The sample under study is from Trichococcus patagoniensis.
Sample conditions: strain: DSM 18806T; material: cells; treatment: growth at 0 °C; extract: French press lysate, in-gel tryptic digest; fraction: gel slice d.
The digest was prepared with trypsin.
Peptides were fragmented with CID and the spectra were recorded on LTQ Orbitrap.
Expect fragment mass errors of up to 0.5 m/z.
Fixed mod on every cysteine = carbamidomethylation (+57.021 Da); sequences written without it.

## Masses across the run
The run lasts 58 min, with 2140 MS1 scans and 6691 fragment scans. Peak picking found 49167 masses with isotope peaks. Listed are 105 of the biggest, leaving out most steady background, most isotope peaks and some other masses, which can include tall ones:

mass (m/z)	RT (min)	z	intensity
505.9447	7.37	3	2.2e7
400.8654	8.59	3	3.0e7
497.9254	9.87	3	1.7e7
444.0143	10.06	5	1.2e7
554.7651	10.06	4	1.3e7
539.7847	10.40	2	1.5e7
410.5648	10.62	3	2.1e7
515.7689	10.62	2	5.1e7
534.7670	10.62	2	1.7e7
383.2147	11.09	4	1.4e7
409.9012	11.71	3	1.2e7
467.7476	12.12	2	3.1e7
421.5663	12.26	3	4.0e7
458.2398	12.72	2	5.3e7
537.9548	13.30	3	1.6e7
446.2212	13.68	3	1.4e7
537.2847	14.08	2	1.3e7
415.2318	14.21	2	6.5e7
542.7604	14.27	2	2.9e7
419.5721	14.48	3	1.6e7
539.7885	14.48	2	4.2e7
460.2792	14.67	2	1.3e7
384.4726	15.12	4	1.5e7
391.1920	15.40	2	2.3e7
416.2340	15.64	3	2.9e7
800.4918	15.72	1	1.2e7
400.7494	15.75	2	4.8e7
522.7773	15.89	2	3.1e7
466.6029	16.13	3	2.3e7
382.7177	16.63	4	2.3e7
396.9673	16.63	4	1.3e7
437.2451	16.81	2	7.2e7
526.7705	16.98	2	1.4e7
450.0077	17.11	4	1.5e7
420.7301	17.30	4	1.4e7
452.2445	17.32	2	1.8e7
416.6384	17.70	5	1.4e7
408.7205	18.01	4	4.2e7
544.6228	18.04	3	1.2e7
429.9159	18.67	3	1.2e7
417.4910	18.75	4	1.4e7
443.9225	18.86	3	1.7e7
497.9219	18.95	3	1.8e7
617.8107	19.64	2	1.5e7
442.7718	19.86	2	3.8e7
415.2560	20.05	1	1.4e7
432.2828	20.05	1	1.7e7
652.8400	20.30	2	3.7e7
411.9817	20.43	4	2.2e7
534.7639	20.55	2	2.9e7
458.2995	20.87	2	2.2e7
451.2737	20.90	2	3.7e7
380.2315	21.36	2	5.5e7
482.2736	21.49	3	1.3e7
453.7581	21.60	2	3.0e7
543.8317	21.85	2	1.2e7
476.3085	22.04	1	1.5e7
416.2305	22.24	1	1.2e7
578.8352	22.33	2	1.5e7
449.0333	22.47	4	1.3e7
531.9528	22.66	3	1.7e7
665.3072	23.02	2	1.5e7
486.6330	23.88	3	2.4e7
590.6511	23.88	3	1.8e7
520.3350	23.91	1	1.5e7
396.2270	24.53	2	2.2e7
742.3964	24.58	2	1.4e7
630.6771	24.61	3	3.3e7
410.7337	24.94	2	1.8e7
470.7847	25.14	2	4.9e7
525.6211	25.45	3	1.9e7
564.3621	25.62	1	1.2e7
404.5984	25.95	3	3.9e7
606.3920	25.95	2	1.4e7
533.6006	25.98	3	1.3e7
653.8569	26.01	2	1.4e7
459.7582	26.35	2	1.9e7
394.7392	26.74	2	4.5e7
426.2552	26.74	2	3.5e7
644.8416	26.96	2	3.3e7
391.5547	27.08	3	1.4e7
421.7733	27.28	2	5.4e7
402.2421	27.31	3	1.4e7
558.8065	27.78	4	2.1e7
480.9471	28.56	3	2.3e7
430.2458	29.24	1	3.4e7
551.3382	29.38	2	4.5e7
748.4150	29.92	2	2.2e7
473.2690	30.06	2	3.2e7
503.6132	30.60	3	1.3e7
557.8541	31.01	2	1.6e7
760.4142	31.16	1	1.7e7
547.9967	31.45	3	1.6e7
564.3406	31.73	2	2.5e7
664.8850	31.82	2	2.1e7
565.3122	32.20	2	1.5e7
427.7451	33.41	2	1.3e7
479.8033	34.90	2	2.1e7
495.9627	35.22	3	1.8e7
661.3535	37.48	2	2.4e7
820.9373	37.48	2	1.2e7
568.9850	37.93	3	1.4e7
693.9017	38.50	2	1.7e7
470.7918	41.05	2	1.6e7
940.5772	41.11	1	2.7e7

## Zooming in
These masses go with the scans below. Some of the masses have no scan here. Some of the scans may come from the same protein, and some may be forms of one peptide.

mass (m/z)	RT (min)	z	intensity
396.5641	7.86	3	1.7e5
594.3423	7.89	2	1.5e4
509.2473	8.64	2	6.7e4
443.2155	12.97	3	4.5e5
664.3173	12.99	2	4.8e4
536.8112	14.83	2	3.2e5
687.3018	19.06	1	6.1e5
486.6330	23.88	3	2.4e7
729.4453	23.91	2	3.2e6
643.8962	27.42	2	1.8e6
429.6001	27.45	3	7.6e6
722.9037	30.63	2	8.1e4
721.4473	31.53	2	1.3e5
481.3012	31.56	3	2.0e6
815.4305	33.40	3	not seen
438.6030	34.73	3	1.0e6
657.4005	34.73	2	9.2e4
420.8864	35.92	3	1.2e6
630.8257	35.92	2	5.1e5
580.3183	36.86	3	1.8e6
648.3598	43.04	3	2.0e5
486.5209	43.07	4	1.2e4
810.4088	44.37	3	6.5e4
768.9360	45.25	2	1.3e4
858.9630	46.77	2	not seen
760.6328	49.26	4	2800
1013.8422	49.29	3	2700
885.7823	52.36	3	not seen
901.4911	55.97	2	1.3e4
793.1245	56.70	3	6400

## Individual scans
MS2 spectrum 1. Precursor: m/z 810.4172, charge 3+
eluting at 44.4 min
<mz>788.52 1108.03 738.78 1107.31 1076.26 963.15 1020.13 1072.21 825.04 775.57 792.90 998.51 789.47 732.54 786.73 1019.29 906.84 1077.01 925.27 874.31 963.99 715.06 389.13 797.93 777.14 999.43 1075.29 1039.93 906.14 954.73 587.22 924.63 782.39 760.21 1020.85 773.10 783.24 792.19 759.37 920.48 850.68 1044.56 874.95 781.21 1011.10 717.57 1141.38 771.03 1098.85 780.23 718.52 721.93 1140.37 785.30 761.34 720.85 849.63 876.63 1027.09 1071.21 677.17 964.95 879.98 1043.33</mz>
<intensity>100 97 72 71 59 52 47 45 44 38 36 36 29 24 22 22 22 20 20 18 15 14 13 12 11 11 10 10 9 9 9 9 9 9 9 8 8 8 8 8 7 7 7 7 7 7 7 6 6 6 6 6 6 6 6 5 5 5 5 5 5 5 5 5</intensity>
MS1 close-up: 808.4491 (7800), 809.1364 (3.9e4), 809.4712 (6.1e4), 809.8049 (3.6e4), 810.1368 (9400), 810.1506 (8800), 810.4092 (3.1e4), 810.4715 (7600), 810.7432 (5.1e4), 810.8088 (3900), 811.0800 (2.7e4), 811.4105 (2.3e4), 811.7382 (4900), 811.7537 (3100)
Annotated peaks: 920.48 -> y7; 775.57 -> y13²⁺; 825.04 -> y14²⁺; 874.31 -> y15²⁺; 925.27 -> y16²⁺; 998.51 -> y17²⁺; 1072.21 -> y18²⁺; 1108.03 -> y19²⁺; 738.78 -> y19³⁺; 781.21 -> b7; 924.63 -> b17-H2O²⁺
Interpretation: SQAM[+15.9949]M[+15.9949]TVVSQTEIAKDIFELR (secure)
From: Dihydroorotate dehydrogenase B (NAD(+)), electron transfer subunit (pyrK, A0A2T5IL16)

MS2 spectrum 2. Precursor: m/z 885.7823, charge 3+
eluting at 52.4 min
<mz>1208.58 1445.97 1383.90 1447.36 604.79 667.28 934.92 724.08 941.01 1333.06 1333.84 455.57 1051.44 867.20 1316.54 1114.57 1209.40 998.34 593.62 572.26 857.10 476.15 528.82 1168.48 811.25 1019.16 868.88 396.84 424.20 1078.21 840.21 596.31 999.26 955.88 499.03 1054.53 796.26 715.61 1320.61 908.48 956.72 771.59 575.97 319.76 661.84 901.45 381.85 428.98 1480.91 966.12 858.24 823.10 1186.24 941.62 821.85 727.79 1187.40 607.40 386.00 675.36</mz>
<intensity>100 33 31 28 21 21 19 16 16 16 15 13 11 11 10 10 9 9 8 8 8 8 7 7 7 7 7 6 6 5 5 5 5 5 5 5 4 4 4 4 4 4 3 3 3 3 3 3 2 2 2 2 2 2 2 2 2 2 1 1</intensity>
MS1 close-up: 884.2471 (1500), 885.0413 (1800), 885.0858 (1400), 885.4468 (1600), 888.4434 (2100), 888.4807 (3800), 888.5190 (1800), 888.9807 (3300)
Annotated peaks: 998.34 -> y9; 1208.58 -> y11; 604.79 -> y11²⁺; 901.45 -> b8; 667.28 -> b12²⁺; 724.08 -> b13²⁺; 999.26 -> y9 M+1; 1209.40 -> y11 M+1
Interpretation: LIGEDYPIDVAFLPIGDNYTM[+15.9949]GPK as its M+1 isotope (probable)
From: UPF0173 metal-dependent hydrolase C8U37_1333 (C8U37_1333, A0A2T5I803)

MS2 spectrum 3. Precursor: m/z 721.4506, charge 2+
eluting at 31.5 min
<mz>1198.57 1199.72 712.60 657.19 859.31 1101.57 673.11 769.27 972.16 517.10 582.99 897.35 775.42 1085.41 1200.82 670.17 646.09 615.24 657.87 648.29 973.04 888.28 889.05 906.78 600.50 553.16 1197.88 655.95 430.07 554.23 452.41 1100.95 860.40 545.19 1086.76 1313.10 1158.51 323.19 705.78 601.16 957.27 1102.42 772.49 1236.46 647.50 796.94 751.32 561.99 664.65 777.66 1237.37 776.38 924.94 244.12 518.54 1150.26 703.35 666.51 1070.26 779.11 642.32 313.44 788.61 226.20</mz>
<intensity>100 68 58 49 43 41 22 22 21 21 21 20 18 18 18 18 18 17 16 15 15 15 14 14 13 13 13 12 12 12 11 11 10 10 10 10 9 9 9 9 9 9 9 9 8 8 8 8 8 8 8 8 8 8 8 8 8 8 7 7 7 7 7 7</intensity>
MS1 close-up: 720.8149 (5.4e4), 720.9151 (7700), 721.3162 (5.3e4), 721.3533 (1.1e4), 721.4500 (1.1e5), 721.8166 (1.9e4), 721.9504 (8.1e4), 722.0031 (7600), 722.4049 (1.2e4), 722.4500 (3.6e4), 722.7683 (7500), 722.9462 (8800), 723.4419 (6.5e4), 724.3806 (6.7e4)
Annotated peaks: 244.12 -> y2; 545.19 -> y5; 673.11 -> y6; 772.49 -> y7; 859.31 -> y8; 430.07 -> y8²⁺; 972.16 -> y9; 1101.57 -> y10; 657.19 -> y12²⁺; 582.99 -> b5; 670.17 -> b6; 769.27 -> b7; 897.35 -> b8; 1085.41 -> b10; 1198.57 -> b11; 323.19 -> b3-H2O; 751.32 -> b7-H2O; 642.32 -> a6; 648.29 -> b12²⁺ or y12-H2O²⁺; 712.60 -> prec-H2O²⁺; 860.40 -> y8 M+1; 973.04 -> y9 M+1; 1102.42 -> y10 M+1; 1199.72 -> b11 M+1
Interpretation: KLVELSVKGMLPK (secure)
From: Large ribosomal subunit protein uL13 (rplM, A0A2T5IHD5)

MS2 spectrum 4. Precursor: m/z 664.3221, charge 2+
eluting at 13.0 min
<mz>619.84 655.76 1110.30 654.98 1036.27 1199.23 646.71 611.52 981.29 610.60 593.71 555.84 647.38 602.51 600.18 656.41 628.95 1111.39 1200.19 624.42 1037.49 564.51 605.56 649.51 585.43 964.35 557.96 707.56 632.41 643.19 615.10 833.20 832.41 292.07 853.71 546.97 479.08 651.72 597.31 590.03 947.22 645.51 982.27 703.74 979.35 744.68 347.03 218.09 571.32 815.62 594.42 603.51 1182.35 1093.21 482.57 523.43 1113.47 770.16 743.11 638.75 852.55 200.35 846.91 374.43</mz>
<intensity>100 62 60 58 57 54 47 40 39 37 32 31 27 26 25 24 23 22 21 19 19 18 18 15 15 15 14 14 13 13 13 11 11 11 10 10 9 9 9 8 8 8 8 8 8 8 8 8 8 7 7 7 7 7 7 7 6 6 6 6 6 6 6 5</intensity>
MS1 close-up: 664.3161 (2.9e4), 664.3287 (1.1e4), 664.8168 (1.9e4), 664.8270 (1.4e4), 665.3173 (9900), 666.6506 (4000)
Annotated peaks: 218.09 -> y2; 347.03 -> y3; 590.03 -> y5; 832.41 -> y7; 979.35 -> y8; 1036.27 -> y9; 1199.23 -> y10; 600.18 -> y10²⁺; 292.07 -> b2; 624.42 -> b5; 981.29 -> b8; 1110.30 -> b9; 555.84 -> b9²⁺; 619.84 -> b10²⁺; 1182.35 -> y10-NH3; 479.08 -> b4-NH3; 964.35 -> b8-NH3; 1093.21 -> b9-NH3; 654.98 -> prec-H2O²⁺; 982.27 -> b8 M+1; 1111.39 -> b9 M+1; 1200.19 -> y10 M+1
Interpretation: KYGFKNNEEQA (secure)
From: Large ribosomal subunit protein bL31B (rpmE2, A0A2T5IF26)

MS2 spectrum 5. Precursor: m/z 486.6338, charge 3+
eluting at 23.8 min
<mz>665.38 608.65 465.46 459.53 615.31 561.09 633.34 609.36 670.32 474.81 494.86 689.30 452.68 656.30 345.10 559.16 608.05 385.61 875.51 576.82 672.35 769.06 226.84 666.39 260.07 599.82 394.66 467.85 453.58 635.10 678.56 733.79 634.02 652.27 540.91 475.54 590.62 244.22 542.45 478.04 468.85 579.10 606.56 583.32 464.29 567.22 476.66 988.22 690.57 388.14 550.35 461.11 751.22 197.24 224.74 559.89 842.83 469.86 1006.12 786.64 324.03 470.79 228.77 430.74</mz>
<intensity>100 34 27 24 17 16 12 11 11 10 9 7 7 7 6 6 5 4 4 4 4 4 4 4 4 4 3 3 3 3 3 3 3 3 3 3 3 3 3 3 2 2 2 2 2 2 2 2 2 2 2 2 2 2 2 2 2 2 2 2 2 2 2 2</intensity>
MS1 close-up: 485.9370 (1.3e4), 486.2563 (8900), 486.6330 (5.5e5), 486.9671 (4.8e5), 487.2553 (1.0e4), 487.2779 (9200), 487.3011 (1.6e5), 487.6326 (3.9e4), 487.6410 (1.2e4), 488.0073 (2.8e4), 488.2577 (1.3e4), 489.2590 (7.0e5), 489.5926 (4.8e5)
Compared with scan 3, this peptide measures about 15.99 Da heavier. Shared peaks include scan 3's b5, b6 and y2. Moved by the same mass, divided by the ion's charge: scan 3's y5 to 561.09, y6 to 689.30, y8 to 875.51, y12²⁺ to 665.38.
Annotated peaks: 244.22 -> y2; 561.09 -> y5; 689.30 -> y6; 345.10 -> y6²⁺; 394.66 -> y7²⁺; 875.51 -> y8; 494.86 -> y9²⁺; 608.65 -> y11²⁺; 665.38 -> y12²⁺; 583.32 -> b5; 670.32 -> b6
Interpretation: KLVELSVKGM[+15.9949]LPK (secure)
From: Large ribosomal subunit protein uL13 (rplM, A0A2T5IHD5)

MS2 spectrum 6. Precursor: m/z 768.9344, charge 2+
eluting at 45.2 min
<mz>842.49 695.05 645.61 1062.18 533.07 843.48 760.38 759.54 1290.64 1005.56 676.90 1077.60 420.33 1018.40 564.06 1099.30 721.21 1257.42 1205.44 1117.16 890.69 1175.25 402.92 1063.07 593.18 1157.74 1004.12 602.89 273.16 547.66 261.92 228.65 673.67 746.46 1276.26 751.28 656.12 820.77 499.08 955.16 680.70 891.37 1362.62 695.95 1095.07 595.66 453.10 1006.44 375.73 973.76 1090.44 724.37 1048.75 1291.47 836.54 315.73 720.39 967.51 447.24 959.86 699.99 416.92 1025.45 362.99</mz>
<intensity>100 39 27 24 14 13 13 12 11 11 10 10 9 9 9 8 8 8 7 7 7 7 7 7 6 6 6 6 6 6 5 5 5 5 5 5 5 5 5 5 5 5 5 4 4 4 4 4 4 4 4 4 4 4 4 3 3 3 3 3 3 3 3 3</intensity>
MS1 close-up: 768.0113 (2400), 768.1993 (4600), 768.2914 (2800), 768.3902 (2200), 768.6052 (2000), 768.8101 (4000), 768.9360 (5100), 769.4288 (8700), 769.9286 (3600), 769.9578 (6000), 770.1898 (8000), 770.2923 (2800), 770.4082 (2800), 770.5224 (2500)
Annotated peaks: 261.92 -> y2; 362.99 -> y3; 420.33 -> y4; 533.07 -> y5; 842.49 -> y8; 1005.56 -> y9; 1062.18 -> y10; 1290.64 -> y12; 645.61 -> y12²⁺; 695.05 -> b6; 891.37 -> b8; 1362.62 -> b13; 1099.30 -> b10-H2O; 1257.42 -> b12-H2O; 447.24 -> a4; 759.54 -> prec-H2O²⁺; 695.95 -> b6 M+1; 843.48 -> y8 M+1; 1006.44 -> y9 M+1; 1063.07 -> y10 M+1; 1291.47 -> y12 M+1
Interpretation: FVDLGYPVLLGTSR (secure)
From: Dihydropteroate synthase (C8U37_10160, A0A2T5IQY0)

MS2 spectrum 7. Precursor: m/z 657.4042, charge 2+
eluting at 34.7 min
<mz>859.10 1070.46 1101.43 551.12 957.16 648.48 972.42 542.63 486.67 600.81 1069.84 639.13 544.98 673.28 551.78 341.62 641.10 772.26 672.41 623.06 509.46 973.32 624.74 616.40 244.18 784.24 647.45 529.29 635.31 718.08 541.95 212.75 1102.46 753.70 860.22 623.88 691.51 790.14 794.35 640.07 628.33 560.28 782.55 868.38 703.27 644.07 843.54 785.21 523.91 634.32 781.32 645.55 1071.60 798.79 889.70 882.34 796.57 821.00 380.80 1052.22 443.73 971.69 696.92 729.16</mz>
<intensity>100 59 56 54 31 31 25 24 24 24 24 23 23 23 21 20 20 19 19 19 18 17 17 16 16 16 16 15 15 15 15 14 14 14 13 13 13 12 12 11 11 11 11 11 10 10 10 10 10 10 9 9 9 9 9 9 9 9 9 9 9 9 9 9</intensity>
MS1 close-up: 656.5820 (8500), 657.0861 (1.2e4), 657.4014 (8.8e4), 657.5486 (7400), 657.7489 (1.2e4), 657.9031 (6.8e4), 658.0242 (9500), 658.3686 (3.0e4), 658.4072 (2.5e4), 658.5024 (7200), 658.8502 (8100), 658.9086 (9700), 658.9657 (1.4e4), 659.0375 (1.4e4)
Against scan 3, this peptide measures about 128.09 Da lighter. Recurring here: scan 3's y2, y5, y6, y7, y8, y9 and y10. Moved by the same mass: scan 3's b6 to 541.95 (b5 here), b7 to 641.10 (b6 here), b10 to 957.16 (b9 here), b11 to 1070.46 (b10 here).
Annotated peaks: 244.18 -> y2; 544.98 -> y5; 673.28 -> y6; 772.26 -> y7; 859.10 -> y8; 972.42 -> y9; 486.67 -> y9²⁺; 1101.43 -> y10; 551.12 -> y10²⁺; 600.81 -> y11²⁺; 541.95 -> b5; 641.10 -> b6; 957.16 -> b9; 1070.46 -> b10; 648.48 -> prec-H2O²⁺; 860.22 -> y8 M+1; 973.32 -> y9 M+1; 1071.60 -> b10 M+1; 1102.46 -> y10 M+1
Interpretation: LVELSVKGMLPK (secure)
From: Large ribosomal subunit protein uL13 (rplM, A0A2T5IHD5)

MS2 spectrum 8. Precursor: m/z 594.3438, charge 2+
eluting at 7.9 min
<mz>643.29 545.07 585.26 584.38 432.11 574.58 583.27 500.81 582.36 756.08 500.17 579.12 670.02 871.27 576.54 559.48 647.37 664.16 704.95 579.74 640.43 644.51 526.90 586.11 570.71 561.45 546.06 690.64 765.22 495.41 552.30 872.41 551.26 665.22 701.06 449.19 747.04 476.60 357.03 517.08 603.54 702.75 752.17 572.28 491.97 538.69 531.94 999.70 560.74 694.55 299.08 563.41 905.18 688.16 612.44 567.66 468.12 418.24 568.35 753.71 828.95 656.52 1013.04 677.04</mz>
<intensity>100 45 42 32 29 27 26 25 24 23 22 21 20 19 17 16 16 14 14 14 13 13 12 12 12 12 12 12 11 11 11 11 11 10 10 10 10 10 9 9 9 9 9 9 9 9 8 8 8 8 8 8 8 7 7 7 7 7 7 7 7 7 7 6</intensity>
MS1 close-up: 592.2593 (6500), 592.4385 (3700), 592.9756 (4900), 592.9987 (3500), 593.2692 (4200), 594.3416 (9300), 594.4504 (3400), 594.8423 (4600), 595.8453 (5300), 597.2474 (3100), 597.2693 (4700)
Annotated peaks: 418.24 -> y4; 643.29 -> y6; 871.27 -> y8; 500.17 -> y9²⁺; 432.11 -> b4; 545.07 -> b5; 299.08 -> b3-H2O; 752.17 -> b7-H2O; 585.26 -> prec-H2O²⁺; 872.41 -> y8 M+1
Interpretation: STKDIPKATAR (secure)
From: Redox-sensing transcriptional repressor Rex (rex, A0A2T5I8B5)

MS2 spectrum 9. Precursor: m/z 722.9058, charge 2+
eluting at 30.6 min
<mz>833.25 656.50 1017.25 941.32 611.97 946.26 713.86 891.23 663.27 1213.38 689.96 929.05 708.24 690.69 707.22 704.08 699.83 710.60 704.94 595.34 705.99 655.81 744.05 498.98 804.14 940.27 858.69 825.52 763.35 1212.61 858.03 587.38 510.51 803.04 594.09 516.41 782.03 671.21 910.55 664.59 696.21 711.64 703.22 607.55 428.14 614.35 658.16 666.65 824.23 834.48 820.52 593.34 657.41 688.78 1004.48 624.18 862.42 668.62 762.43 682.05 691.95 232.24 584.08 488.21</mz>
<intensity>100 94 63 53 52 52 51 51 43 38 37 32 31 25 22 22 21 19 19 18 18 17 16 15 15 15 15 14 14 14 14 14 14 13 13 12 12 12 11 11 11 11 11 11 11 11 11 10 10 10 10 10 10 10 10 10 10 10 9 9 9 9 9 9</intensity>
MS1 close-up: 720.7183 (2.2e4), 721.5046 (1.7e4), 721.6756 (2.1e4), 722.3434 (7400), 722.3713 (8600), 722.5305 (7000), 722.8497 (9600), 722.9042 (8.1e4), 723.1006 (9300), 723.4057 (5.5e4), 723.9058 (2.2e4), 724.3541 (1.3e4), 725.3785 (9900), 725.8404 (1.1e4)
Annotated peaks: 663.27 -> y6; 833.25 -> y8; 946.26 -> y9; 1017.25 -> y10; 428.14 -> b4; 498.98 -> b5; 611.97 -> b6; 782.03 -> b8; 929.05 -> b9; 1213.38 -> b12; 594.09 -> b6-H2O; 707.22 -> b7-H2O; 584.08 -> a6; 713.86 -> prec-H2O²⁺
Interpretation: LTNVALIGM[+15.9949]GNLGR (secure)
From: a variant or close relative of Redox-sensing transcriptional repressor Rex (rex, A0A2T5I8B5)

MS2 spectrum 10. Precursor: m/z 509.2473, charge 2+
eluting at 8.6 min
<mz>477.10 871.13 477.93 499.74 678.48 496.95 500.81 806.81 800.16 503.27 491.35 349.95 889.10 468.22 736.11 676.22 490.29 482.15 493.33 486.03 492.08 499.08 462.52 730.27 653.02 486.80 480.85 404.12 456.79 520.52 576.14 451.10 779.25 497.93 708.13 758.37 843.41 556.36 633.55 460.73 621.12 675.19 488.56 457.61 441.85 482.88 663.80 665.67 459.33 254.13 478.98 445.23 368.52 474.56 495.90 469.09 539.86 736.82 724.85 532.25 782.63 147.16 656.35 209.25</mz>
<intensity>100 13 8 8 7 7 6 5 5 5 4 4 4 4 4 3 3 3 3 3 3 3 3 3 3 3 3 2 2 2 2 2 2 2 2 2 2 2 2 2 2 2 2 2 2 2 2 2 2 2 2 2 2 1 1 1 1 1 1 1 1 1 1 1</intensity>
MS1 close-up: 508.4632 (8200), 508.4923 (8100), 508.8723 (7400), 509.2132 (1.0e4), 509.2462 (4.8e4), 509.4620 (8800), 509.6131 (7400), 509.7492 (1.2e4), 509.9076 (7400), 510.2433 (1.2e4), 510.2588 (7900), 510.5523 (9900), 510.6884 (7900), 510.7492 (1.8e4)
Annotated peaks: 730.27 -> y6; 653.02 -> b5; 800.16 -> b6; 871.13 -> b7
Interpretation: MRTTYM[+15.9949]AK (probable)
From: Large ribosomal subunit protein uL13 (rplM, A0A2T5IHD5)

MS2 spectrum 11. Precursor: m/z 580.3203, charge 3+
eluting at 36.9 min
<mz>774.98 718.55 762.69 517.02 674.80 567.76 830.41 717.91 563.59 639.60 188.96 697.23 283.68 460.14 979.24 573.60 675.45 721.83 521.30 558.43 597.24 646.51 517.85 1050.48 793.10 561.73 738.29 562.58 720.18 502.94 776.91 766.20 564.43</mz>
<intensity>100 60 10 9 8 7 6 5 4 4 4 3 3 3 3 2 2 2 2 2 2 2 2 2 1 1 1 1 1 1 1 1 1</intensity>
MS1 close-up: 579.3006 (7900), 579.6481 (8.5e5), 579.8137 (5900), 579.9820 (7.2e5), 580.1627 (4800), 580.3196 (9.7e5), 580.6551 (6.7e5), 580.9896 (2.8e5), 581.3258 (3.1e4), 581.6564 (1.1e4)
Annotated peaks: none made
Interpretation: none found

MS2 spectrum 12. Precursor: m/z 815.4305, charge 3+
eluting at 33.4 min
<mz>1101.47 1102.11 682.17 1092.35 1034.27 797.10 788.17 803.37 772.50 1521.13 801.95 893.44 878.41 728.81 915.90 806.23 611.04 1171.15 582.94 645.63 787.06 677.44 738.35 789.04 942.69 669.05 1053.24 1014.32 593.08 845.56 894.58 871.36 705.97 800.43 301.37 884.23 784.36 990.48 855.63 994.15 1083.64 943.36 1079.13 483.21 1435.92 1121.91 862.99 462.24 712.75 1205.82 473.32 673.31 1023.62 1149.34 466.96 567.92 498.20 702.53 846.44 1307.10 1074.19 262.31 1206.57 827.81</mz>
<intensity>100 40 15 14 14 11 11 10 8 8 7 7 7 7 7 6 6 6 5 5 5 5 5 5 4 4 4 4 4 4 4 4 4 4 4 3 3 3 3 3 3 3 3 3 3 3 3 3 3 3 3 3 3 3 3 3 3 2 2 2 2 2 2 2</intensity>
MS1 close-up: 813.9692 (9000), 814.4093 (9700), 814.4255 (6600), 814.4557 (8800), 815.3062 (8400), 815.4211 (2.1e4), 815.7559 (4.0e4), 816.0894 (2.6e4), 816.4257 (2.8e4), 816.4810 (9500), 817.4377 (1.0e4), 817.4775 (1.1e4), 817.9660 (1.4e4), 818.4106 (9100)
Annotated peaks: 262.31 -> y2; 772.50 -> y7; 1034.27 -> y9; 878.41 -> y16²⁺; 1053.24 -> y19²⁺; 1101.47 -> y20²⁺; 705.97 -> b13²⁺; 893.44 -> b16²⁺; 1092.35 -> b20²⁺
Interpretation: NKPTFTPHVDTGDYVIVINADK (secure)
From: Large ribosomal subunit protein uL13 (rplM, A0A2T5IHD5)

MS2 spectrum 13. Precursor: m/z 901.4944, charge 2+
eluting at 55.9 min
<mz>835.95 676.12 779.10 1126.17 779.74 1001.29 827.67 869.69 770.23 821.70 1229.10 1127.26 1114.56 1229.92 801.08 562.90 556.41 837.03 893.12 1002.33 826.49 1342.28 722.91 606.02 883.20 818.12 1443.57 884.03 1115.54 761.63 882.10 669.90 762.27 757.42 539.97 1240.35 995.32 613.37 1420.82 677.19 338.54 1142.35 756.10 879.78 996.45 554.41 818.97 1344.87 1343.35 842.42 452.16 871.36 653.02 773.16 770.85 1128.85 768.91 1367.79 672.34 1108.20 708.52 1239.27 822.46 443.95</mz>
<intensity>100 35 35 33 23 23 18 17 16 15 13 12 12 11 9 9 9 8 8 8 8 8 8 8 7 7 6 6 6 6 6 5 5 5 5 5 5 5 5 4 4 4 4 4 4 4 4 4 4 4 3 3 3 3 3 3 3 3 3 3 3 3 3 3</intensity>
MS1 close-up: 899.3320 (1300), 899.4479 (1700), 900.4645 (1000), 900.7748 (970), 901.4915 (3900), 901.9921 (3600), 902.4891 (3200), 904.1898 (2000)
Annotated peaks: 801.08 -> y7; 1126.17 -> y10; 562.90 -> b5; 676.12 -> b6; 773.16 -> b7; 1001.29 -> b9; 1114.56 -> b10; 1342.28 -> b12; 1443.57 -> b13; 779.10 -> b14²⁺; 835.95 -> b15²⁺; 883.20 -> y8-NH3; 756.10 -> b7-NH3; 770.23 -> b14-H2O²⁺; 893.12 -> prec-NH3²⁺; 677.19 -> b6 M+1; 1002.33 -> b9 M+1; 1115.54 -> b10 M+1; 1127.26 -> y10 M+1; 1343.35 -> b12 M+1
Interpretation: PHEAQLPEVLDITNLI (secure)
From: Large ribosomal subunit protein uL13 (rplM, A0A2T5IHD5)

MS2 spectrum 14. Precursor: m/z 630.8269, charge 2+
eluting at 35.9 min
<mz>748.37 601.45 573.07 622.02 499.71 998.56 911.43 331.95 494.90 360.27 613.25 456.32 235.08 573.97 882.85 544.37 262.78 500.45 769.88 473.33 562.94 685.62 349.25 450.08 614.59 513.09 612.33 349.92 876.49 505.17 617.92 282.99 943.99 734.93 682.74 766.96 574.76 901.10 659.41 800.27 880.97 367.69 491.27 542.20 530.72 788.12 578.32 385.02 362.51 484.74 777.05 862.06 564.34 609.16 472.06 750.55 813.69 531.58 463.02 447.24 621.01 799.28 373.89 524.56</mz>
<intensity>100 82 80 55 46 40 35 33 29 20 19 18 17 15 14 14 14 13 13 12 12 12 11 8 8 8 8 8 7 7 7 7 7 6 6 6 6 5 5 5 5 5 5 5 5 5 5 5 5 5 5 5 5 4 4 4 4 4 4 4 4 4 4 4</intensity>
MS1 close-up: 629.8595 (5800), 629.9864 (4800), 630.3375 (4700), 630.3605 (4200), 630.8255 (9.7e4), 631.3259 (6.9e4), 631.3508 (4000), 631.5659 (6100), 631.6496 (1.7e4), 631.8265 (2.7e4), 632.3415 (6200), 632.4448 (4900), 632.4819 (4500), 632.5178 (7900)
Annotated peaks: 360.27 -> y3; 473.33 -> y4; 544.37 -> y5; 601.45 -> y6; 748.37 -> y7; 911.43 -> y8; 998.56 -> y9; 499.71 -> y9²⁺; 573.07 -> y10²⁺; 235.08 -> a2; 456.32 -> y4-NH3 or y8²⁺; 622.02 -> prec-H2O²⁺
Interpretation: DFSYFGALGKR (secure)
From: Redox-sensing transcriptional repressor Rex (rex, A0A2T5I8B5)

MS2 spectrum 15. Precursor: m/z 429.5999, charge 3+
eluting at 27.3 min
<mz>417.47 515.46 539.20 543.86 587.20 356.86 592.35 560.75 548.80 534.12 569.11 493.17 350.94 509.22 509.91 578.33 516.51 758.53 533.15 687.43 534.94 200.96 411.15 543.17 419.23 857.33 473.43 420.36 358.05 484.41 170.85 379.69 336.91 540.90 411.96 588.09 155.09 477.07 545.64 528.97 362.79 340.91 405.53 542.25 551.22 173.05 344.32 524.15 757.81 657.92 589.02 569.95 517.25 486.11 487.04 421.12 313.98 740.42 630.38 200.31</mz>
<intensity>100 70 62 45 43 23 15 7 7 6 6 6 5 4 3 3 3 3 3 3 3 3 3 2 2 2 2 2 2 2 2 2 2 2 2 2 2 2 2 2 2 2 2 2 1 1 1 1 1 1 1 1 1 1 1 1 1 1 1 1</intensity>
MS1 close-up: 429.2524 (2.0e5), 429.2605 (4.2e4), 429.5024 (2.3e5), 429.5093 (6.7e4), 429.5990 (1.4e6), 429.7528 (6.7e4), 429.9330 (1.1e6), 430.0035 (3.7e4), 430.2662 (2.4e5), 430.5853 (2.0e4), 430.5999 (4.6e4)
Annotated peaks: 473.43 -> y4; 687.43 -> y6; 758.53 -> y7; 379.69 -> y7²⁺; 543.86 -> y10²⁺; 587.20 -> y11²⁺; 200.96 -> b2; 356.86 -> y10-H2O³⁺
Interpretation: LSTQVATILRGK (secure)
From: Large ribosomal subunit protein uL13 (rplM, A0A2T5IHD5)

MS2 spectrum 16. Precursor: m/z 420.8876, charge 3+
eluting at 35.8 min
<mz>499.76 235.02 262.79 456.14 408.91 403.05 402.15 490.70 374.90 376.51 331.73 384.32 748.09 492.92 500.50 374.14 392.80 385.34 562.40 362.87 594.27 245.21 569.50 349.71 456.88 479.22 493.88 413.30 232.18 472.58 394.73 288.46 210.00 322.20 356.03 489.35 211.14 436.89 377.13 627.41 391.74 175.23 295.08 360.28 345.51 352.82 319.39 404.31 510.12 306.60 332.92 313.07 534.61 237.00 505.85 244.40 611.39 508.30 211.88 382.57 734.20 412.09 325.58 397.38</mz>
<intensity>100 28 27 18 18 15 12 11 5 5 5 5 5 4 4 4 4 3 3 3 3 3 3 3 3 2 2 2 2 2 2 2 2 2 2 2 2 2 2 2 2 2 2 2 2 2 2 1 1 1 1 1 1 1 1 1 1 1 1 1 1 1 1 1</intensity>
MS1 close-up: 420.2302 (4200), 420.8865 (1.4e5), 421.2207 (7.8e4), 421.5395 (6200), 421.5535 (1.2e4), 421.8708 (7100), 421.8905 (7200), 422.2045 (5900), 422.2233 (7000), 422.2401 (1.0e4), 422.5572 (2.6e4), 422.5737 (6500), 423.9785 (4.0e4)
Annotated peaks: 748.09 -> y7; 456.14 -> y8²⁺; 499.76 -> y9²⁺; 262.79 -> b2; 490.70 -> y9-H2O²⁺; 235.02 -> a2
Interpretation: DFSYFGALGKR (probable)
From: Redox-sensing transcriptional repressor Rex (rex, A0A2T5I8B5)

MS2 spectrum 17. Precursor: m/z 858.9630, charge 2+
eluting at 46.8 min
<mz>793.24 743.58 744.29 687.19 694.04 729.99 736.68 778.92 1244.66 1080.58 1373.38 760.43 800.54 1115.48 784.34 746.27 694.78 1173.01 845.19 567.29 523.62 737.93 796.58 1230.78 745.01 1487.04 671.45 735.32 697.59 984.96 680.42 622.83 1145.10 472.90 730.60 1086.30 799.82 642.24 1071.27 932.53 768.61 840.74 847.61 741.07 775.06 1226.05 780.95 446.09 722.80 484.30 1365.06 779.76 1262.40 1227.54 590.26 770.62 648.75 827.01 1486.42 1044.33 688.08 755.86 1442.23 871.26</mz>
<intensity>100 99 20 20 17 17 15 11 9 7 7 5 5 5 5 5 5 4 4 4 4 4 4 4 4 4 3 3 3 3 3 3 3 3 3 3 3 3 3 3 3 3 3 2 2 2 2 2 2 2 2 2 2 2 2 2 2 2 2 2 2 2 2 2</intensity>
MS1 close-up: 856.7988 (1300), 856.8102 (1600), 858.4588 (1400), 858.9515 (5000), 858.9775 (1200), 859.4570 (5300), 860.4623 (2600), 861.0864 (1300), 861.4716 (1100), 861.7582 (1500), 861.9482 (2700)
Annotated peaks: 642.24 -> b6; 1115.48 -> b10; 1244.66 -> b11; 687.19 -> b12²⁺; 743.58 -> b13²⁺; 793.24 -> b14²⁺; 1227.54 -> b11-NH3
Interpretation: VCVEGPVFRAEEIVL (secure)
From: Dihydroorotate dehydrogenase B (NAD(+)), electron transfer subunit (pyrK, A0A2T5IL16)

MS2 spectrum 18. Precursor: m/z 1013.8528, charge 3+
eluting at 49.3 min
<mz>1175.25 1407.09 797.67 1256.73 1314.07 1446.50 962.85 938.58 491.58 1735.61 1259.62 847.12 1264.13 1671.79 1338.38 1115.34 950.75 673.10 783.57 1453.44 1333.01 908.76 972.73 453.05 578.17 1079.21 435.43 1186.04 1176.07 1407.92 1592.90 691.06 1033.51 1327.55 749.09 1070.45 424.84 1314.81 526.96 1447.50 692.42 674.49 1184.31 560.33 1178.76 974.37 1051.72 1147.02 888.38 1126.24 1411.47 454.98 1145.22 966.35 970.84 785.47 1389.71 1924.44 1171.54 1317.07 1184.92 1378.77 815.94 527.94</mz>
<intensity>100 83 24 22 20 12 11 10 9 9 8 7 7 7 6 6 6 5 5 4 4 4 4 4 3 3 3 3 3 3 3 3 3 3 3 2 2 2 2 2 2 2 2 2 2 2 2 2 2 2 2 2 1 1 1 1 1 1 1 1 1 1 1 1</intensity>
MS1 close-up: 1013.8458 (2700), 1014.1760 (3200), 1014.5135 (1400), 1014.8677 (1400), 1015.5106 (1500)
Annotated peaks: 749.09 -> y14²⁺; 797.67 -> y15²⁺; 1070.45 -> y20²⁺; 1175.25 -> y22²⁺; 1256.73 -> y23²⁺; 1314.07 -> y24²⁺; 1407.09 -> y26²⁺; 938.58 -> y26³⁺; 1115.34 -> b10; 962.85 -> y18²⁺ or b18-H2O²⁺
Interpretation: LIGEDYPIDVAFLPIGDNYTM[+15.9949]GPKDAAK (probable)
From: UPF0173 metal-dependent hydrolase C8U37_1333 (C8U37_1333, A0A2T5I803)

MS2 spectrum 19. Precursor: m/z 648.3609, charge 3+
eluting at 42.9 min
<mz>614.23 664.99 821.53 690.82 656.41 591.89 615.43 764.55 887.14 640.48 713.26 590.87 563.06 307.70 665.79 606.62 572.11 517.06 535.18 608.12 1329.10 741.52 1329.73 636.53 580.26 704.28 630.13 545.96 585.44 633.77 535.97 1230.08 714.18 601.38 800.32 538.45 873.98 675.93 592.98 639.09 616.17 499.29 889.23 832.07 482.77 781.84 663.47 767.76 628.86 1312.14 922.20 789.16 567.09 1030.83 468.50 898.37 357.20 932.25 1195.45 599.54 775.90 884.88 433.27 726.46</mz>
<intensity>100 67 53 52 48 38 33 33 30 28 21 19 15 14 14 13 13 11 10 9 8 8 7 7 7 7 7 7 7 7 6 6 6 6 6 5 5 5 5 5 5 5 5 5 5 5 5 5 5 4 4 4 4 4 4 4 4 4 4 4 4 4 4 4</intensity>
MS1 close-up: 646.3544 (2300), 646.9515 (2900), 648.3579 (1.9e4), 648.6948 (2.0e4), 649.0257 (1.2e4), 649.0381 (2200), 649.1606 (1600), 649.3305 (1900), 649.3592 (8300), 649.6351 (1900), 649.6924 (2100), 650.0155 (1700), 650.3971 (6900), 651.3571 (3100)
Annotated peaks: 517.06 -> y4; 614.23 -> y5; 307.70 -> y5²⁺; 713.26 -> y6; 800.32 -> y7; 591.89 -> y10²⁺; 640.48 -> y11²⁺; 690.82 -> y12²⁺; 764.55 -> y13²⁺; 821.53 -> y14²⁺; 887.14 -> y15²⁺; 563.06 -> b5; 572.11 -> b10²⁺; 1329.73 -> b12; 664.99 -> b12²⁺; 884.88 -> b16²⁺; 606.62 -> b11-H2O²⁺; 656.41 -> b12-H2O²⁺; 535.18 -> y9²⁺ or a5; 615.43 -> y5 M+1; 714.18 -> y6 M+1
Interpretation: GIMNFTPIRLSVPENVR (secure)
From: Redox-sensing transcriptional repressor Rex (rex, A0A2T5I8B5)

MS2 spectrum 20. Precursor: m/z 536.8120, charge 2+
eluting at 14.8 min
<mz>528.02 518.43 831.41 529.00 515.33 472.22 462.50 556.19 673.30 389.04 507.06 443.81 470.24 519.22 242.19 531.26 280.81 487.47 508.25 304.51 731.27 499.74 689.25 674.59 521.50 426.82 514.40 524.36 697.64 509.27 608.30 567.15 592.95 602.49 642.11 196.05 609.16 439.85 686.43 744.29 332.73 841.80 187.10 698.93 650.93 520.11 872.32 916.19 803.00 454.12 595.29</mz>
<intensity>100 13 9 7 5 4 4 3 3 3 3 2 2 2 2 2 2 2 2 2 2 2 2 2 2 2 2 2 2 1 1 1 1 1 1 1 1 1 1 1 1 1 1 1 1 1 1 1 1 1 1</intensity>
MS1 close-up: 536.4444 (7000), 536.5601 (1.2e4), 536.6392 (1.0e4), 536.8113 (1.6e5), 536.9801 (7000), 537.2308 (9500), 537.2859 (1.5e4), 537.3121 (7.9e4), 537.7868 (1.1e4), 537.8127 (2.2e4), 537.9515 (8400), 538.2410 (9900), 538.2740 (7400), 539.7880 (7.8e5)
Annotated peaks: 673.30 -> y6; 831.41 -> y8; 242.19 -> b2; 470.24 -> y4-NH3; 528.02 -> prec-H2O²⁺
Interpretation: QISAGELRAK (probable)
From: Large ribosomal subunit protein uL13 (rplM, A0A2T5IHD5)

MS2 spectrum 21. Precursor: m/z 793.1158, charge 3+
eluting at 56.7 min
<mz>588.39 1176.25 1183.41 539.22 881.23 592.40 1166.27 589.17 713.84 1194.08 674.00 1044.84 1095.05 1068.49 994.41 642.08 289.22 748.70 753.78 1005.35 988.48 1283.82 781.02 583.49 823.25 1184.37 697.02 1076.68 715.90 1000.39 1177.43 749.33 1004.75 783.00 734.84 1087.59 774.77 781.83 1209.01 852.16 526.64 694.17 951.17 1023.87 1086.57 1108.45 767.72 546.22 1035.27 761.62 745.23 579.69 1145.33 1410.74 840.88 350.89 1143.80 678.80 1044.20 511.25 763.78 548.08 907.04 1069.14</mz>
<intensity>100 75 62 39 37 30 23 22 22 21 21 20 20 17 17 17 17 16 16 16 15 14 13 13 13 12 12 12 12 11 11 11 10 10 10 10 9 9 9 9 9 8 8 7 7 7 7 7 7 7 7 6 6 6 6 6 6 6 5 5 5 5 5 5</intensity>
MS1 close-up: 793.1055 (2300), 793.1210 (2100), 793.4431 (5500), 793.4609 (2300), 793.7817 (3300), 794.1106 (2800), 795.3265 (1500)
Annotated peaks: 289.22 -> y2; 546.22 -> y5; 674.00 -> y6; 745.23 -> y7; 1086.57 -> y10; 1183.41 -> y11; 592.40 -> y11²⁺; 642.08 -> y12²⁺; 748.70 -> y14²⁺; 840.88 -> y16²⁺; 1004.75 -> y19²⁺; 1068.49 -> y20²⁺; 881.23 -> b8; 994.41 -> b9; 852.16 -> b16²⁺; 1044.84 -> b20²⁺; 1000.39 -> b19-H2O²⁺; 1184.37 -> y11 M+1
Interpretation: IQQIDVAILTVPLEVAQDAANR (secure)
From: Redox-sensing transcriptional repressor Rex (rex, A0A2T5I8B5)

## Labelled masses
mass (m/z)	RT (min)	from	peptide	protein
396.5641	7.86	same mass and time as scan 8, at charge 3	STKDIPKATAR	rex
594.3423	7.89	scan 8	STKDIPKATAR	rex
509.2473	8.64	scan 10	MRTTYM[+15.9949]AK	rplM
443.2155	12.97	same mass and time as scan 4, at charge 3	KYGFKNNEEQA	rpmE2
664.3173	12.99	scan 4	KYGFKNNEEQA	rpmE2
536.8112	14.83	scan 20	QISAGELRAK	rplM
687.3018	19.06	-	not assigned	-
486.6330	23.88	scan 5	KLVELSVKGM[+15.9949]LPK	rplM
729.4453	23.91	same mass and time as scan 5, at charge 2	KLVELSVKGM[+15.9949]LPK	rplM
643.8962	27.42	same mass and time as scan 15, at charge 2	LSTQVATILRGK	rplM
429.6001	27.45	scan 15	LSTQVATILRGK	rplM
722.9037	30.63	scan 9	LTNVALIGM[+15.9949]GNLGR	a variant or close relative of rex
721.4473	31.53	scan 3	KLVELSVKGMLPK	rplM
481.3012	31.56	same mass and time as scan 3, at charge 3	KLVELSVKGMLPK	rplM
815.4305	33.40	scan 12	NKPTFTPHVDTGDYVIVINADK	rplM
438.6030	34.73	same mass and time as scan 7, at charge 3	LVELSVKGMLPK	rplM
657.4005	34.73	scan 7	LVELSVKGMLPK	rplM
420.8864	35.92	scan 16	DFSYFGALGKR	rex
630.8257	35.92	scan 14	DFSYFGALGKR	rex
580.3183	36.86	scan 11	not assigned	-
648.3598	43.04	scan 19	GIMNFTPIRLSVPENVR	rex
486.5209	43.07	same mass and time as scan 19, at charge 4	GIMNFTPIRLSVPENVR	rex
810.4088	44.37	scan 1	SQAM[+15.9949]M[+15.9949]TVVSQTEIAKDIFELR	pyrK
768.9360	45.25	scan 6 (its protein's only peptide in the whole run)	FVDLGYPVLLGTSR	Dihydropteroate synthase (A0A2T5IQY0) (rests on one peptide)
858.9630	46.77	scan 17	VCVEGPVFRAEEIVL	pyrK
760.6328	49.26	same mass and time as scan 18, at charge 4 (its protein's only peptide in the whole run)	LIGEDYPIDVAFLPIGDNYTM[+15.9949]GPKDAAK	UPF0173 metal-dependent hydrolase C8U37_1333 (A0A2T5I803) (rests on one peptide)
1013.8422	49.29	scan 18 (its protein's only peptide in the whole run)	LIGEDYPIDVAFLPIGDNYTM[+15.9949]GPKDAAK	UPF0173 metal-dependent hydrolase C8U37_1333 (A0A2T5I803) (rests on one peptide)
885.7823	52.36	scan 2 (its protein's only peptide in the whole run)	LIGEDYPIDVAFLPIGDNYTM[+15.9949]GPK as its M+1 isotope	UPF0173 metal-dependent hydrolase C8U37_1333 (A0A2T5I803) (rests on one peptide)
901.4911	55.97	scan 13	PHEAQLPEVLDITNLI	rplM
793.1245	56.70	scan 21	IQQIDVAILTVPLEVAQDAANR	rex

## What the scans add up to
- Scans 1 and 17: 2 peptides of Dihydroorotate dehydrogenase B (NAD(+)), electron transfer subunit (pyrK, A0A2T5IL16). These scans cover residues 2-22 and 244-258 of its 258 residues.
- Scans 2 and 18: 2 peptides of UPF0173 metal-dependent hydrolase C8U37_1333 (C8U37_1333, A0A2T5I803). These scans cover residues 151-178 of its 226 residues.
- Scans 3, 5, 7, 10, 12, 13, 15 and 20: 7 peptides of Large ribosomal subunit protein uL13 (rplM, A0A2T5IHD5). These scans cover residues 1-8, 29-62, 87-96, 100-112 and 132-147 of its 147 residues.
- Scans 8, 9, 14, 16, 19 and 21: 5 peptides of Redox-sensing transcriptional repressor Rex (rex, A0A2T5I8B5) or of its close relatives.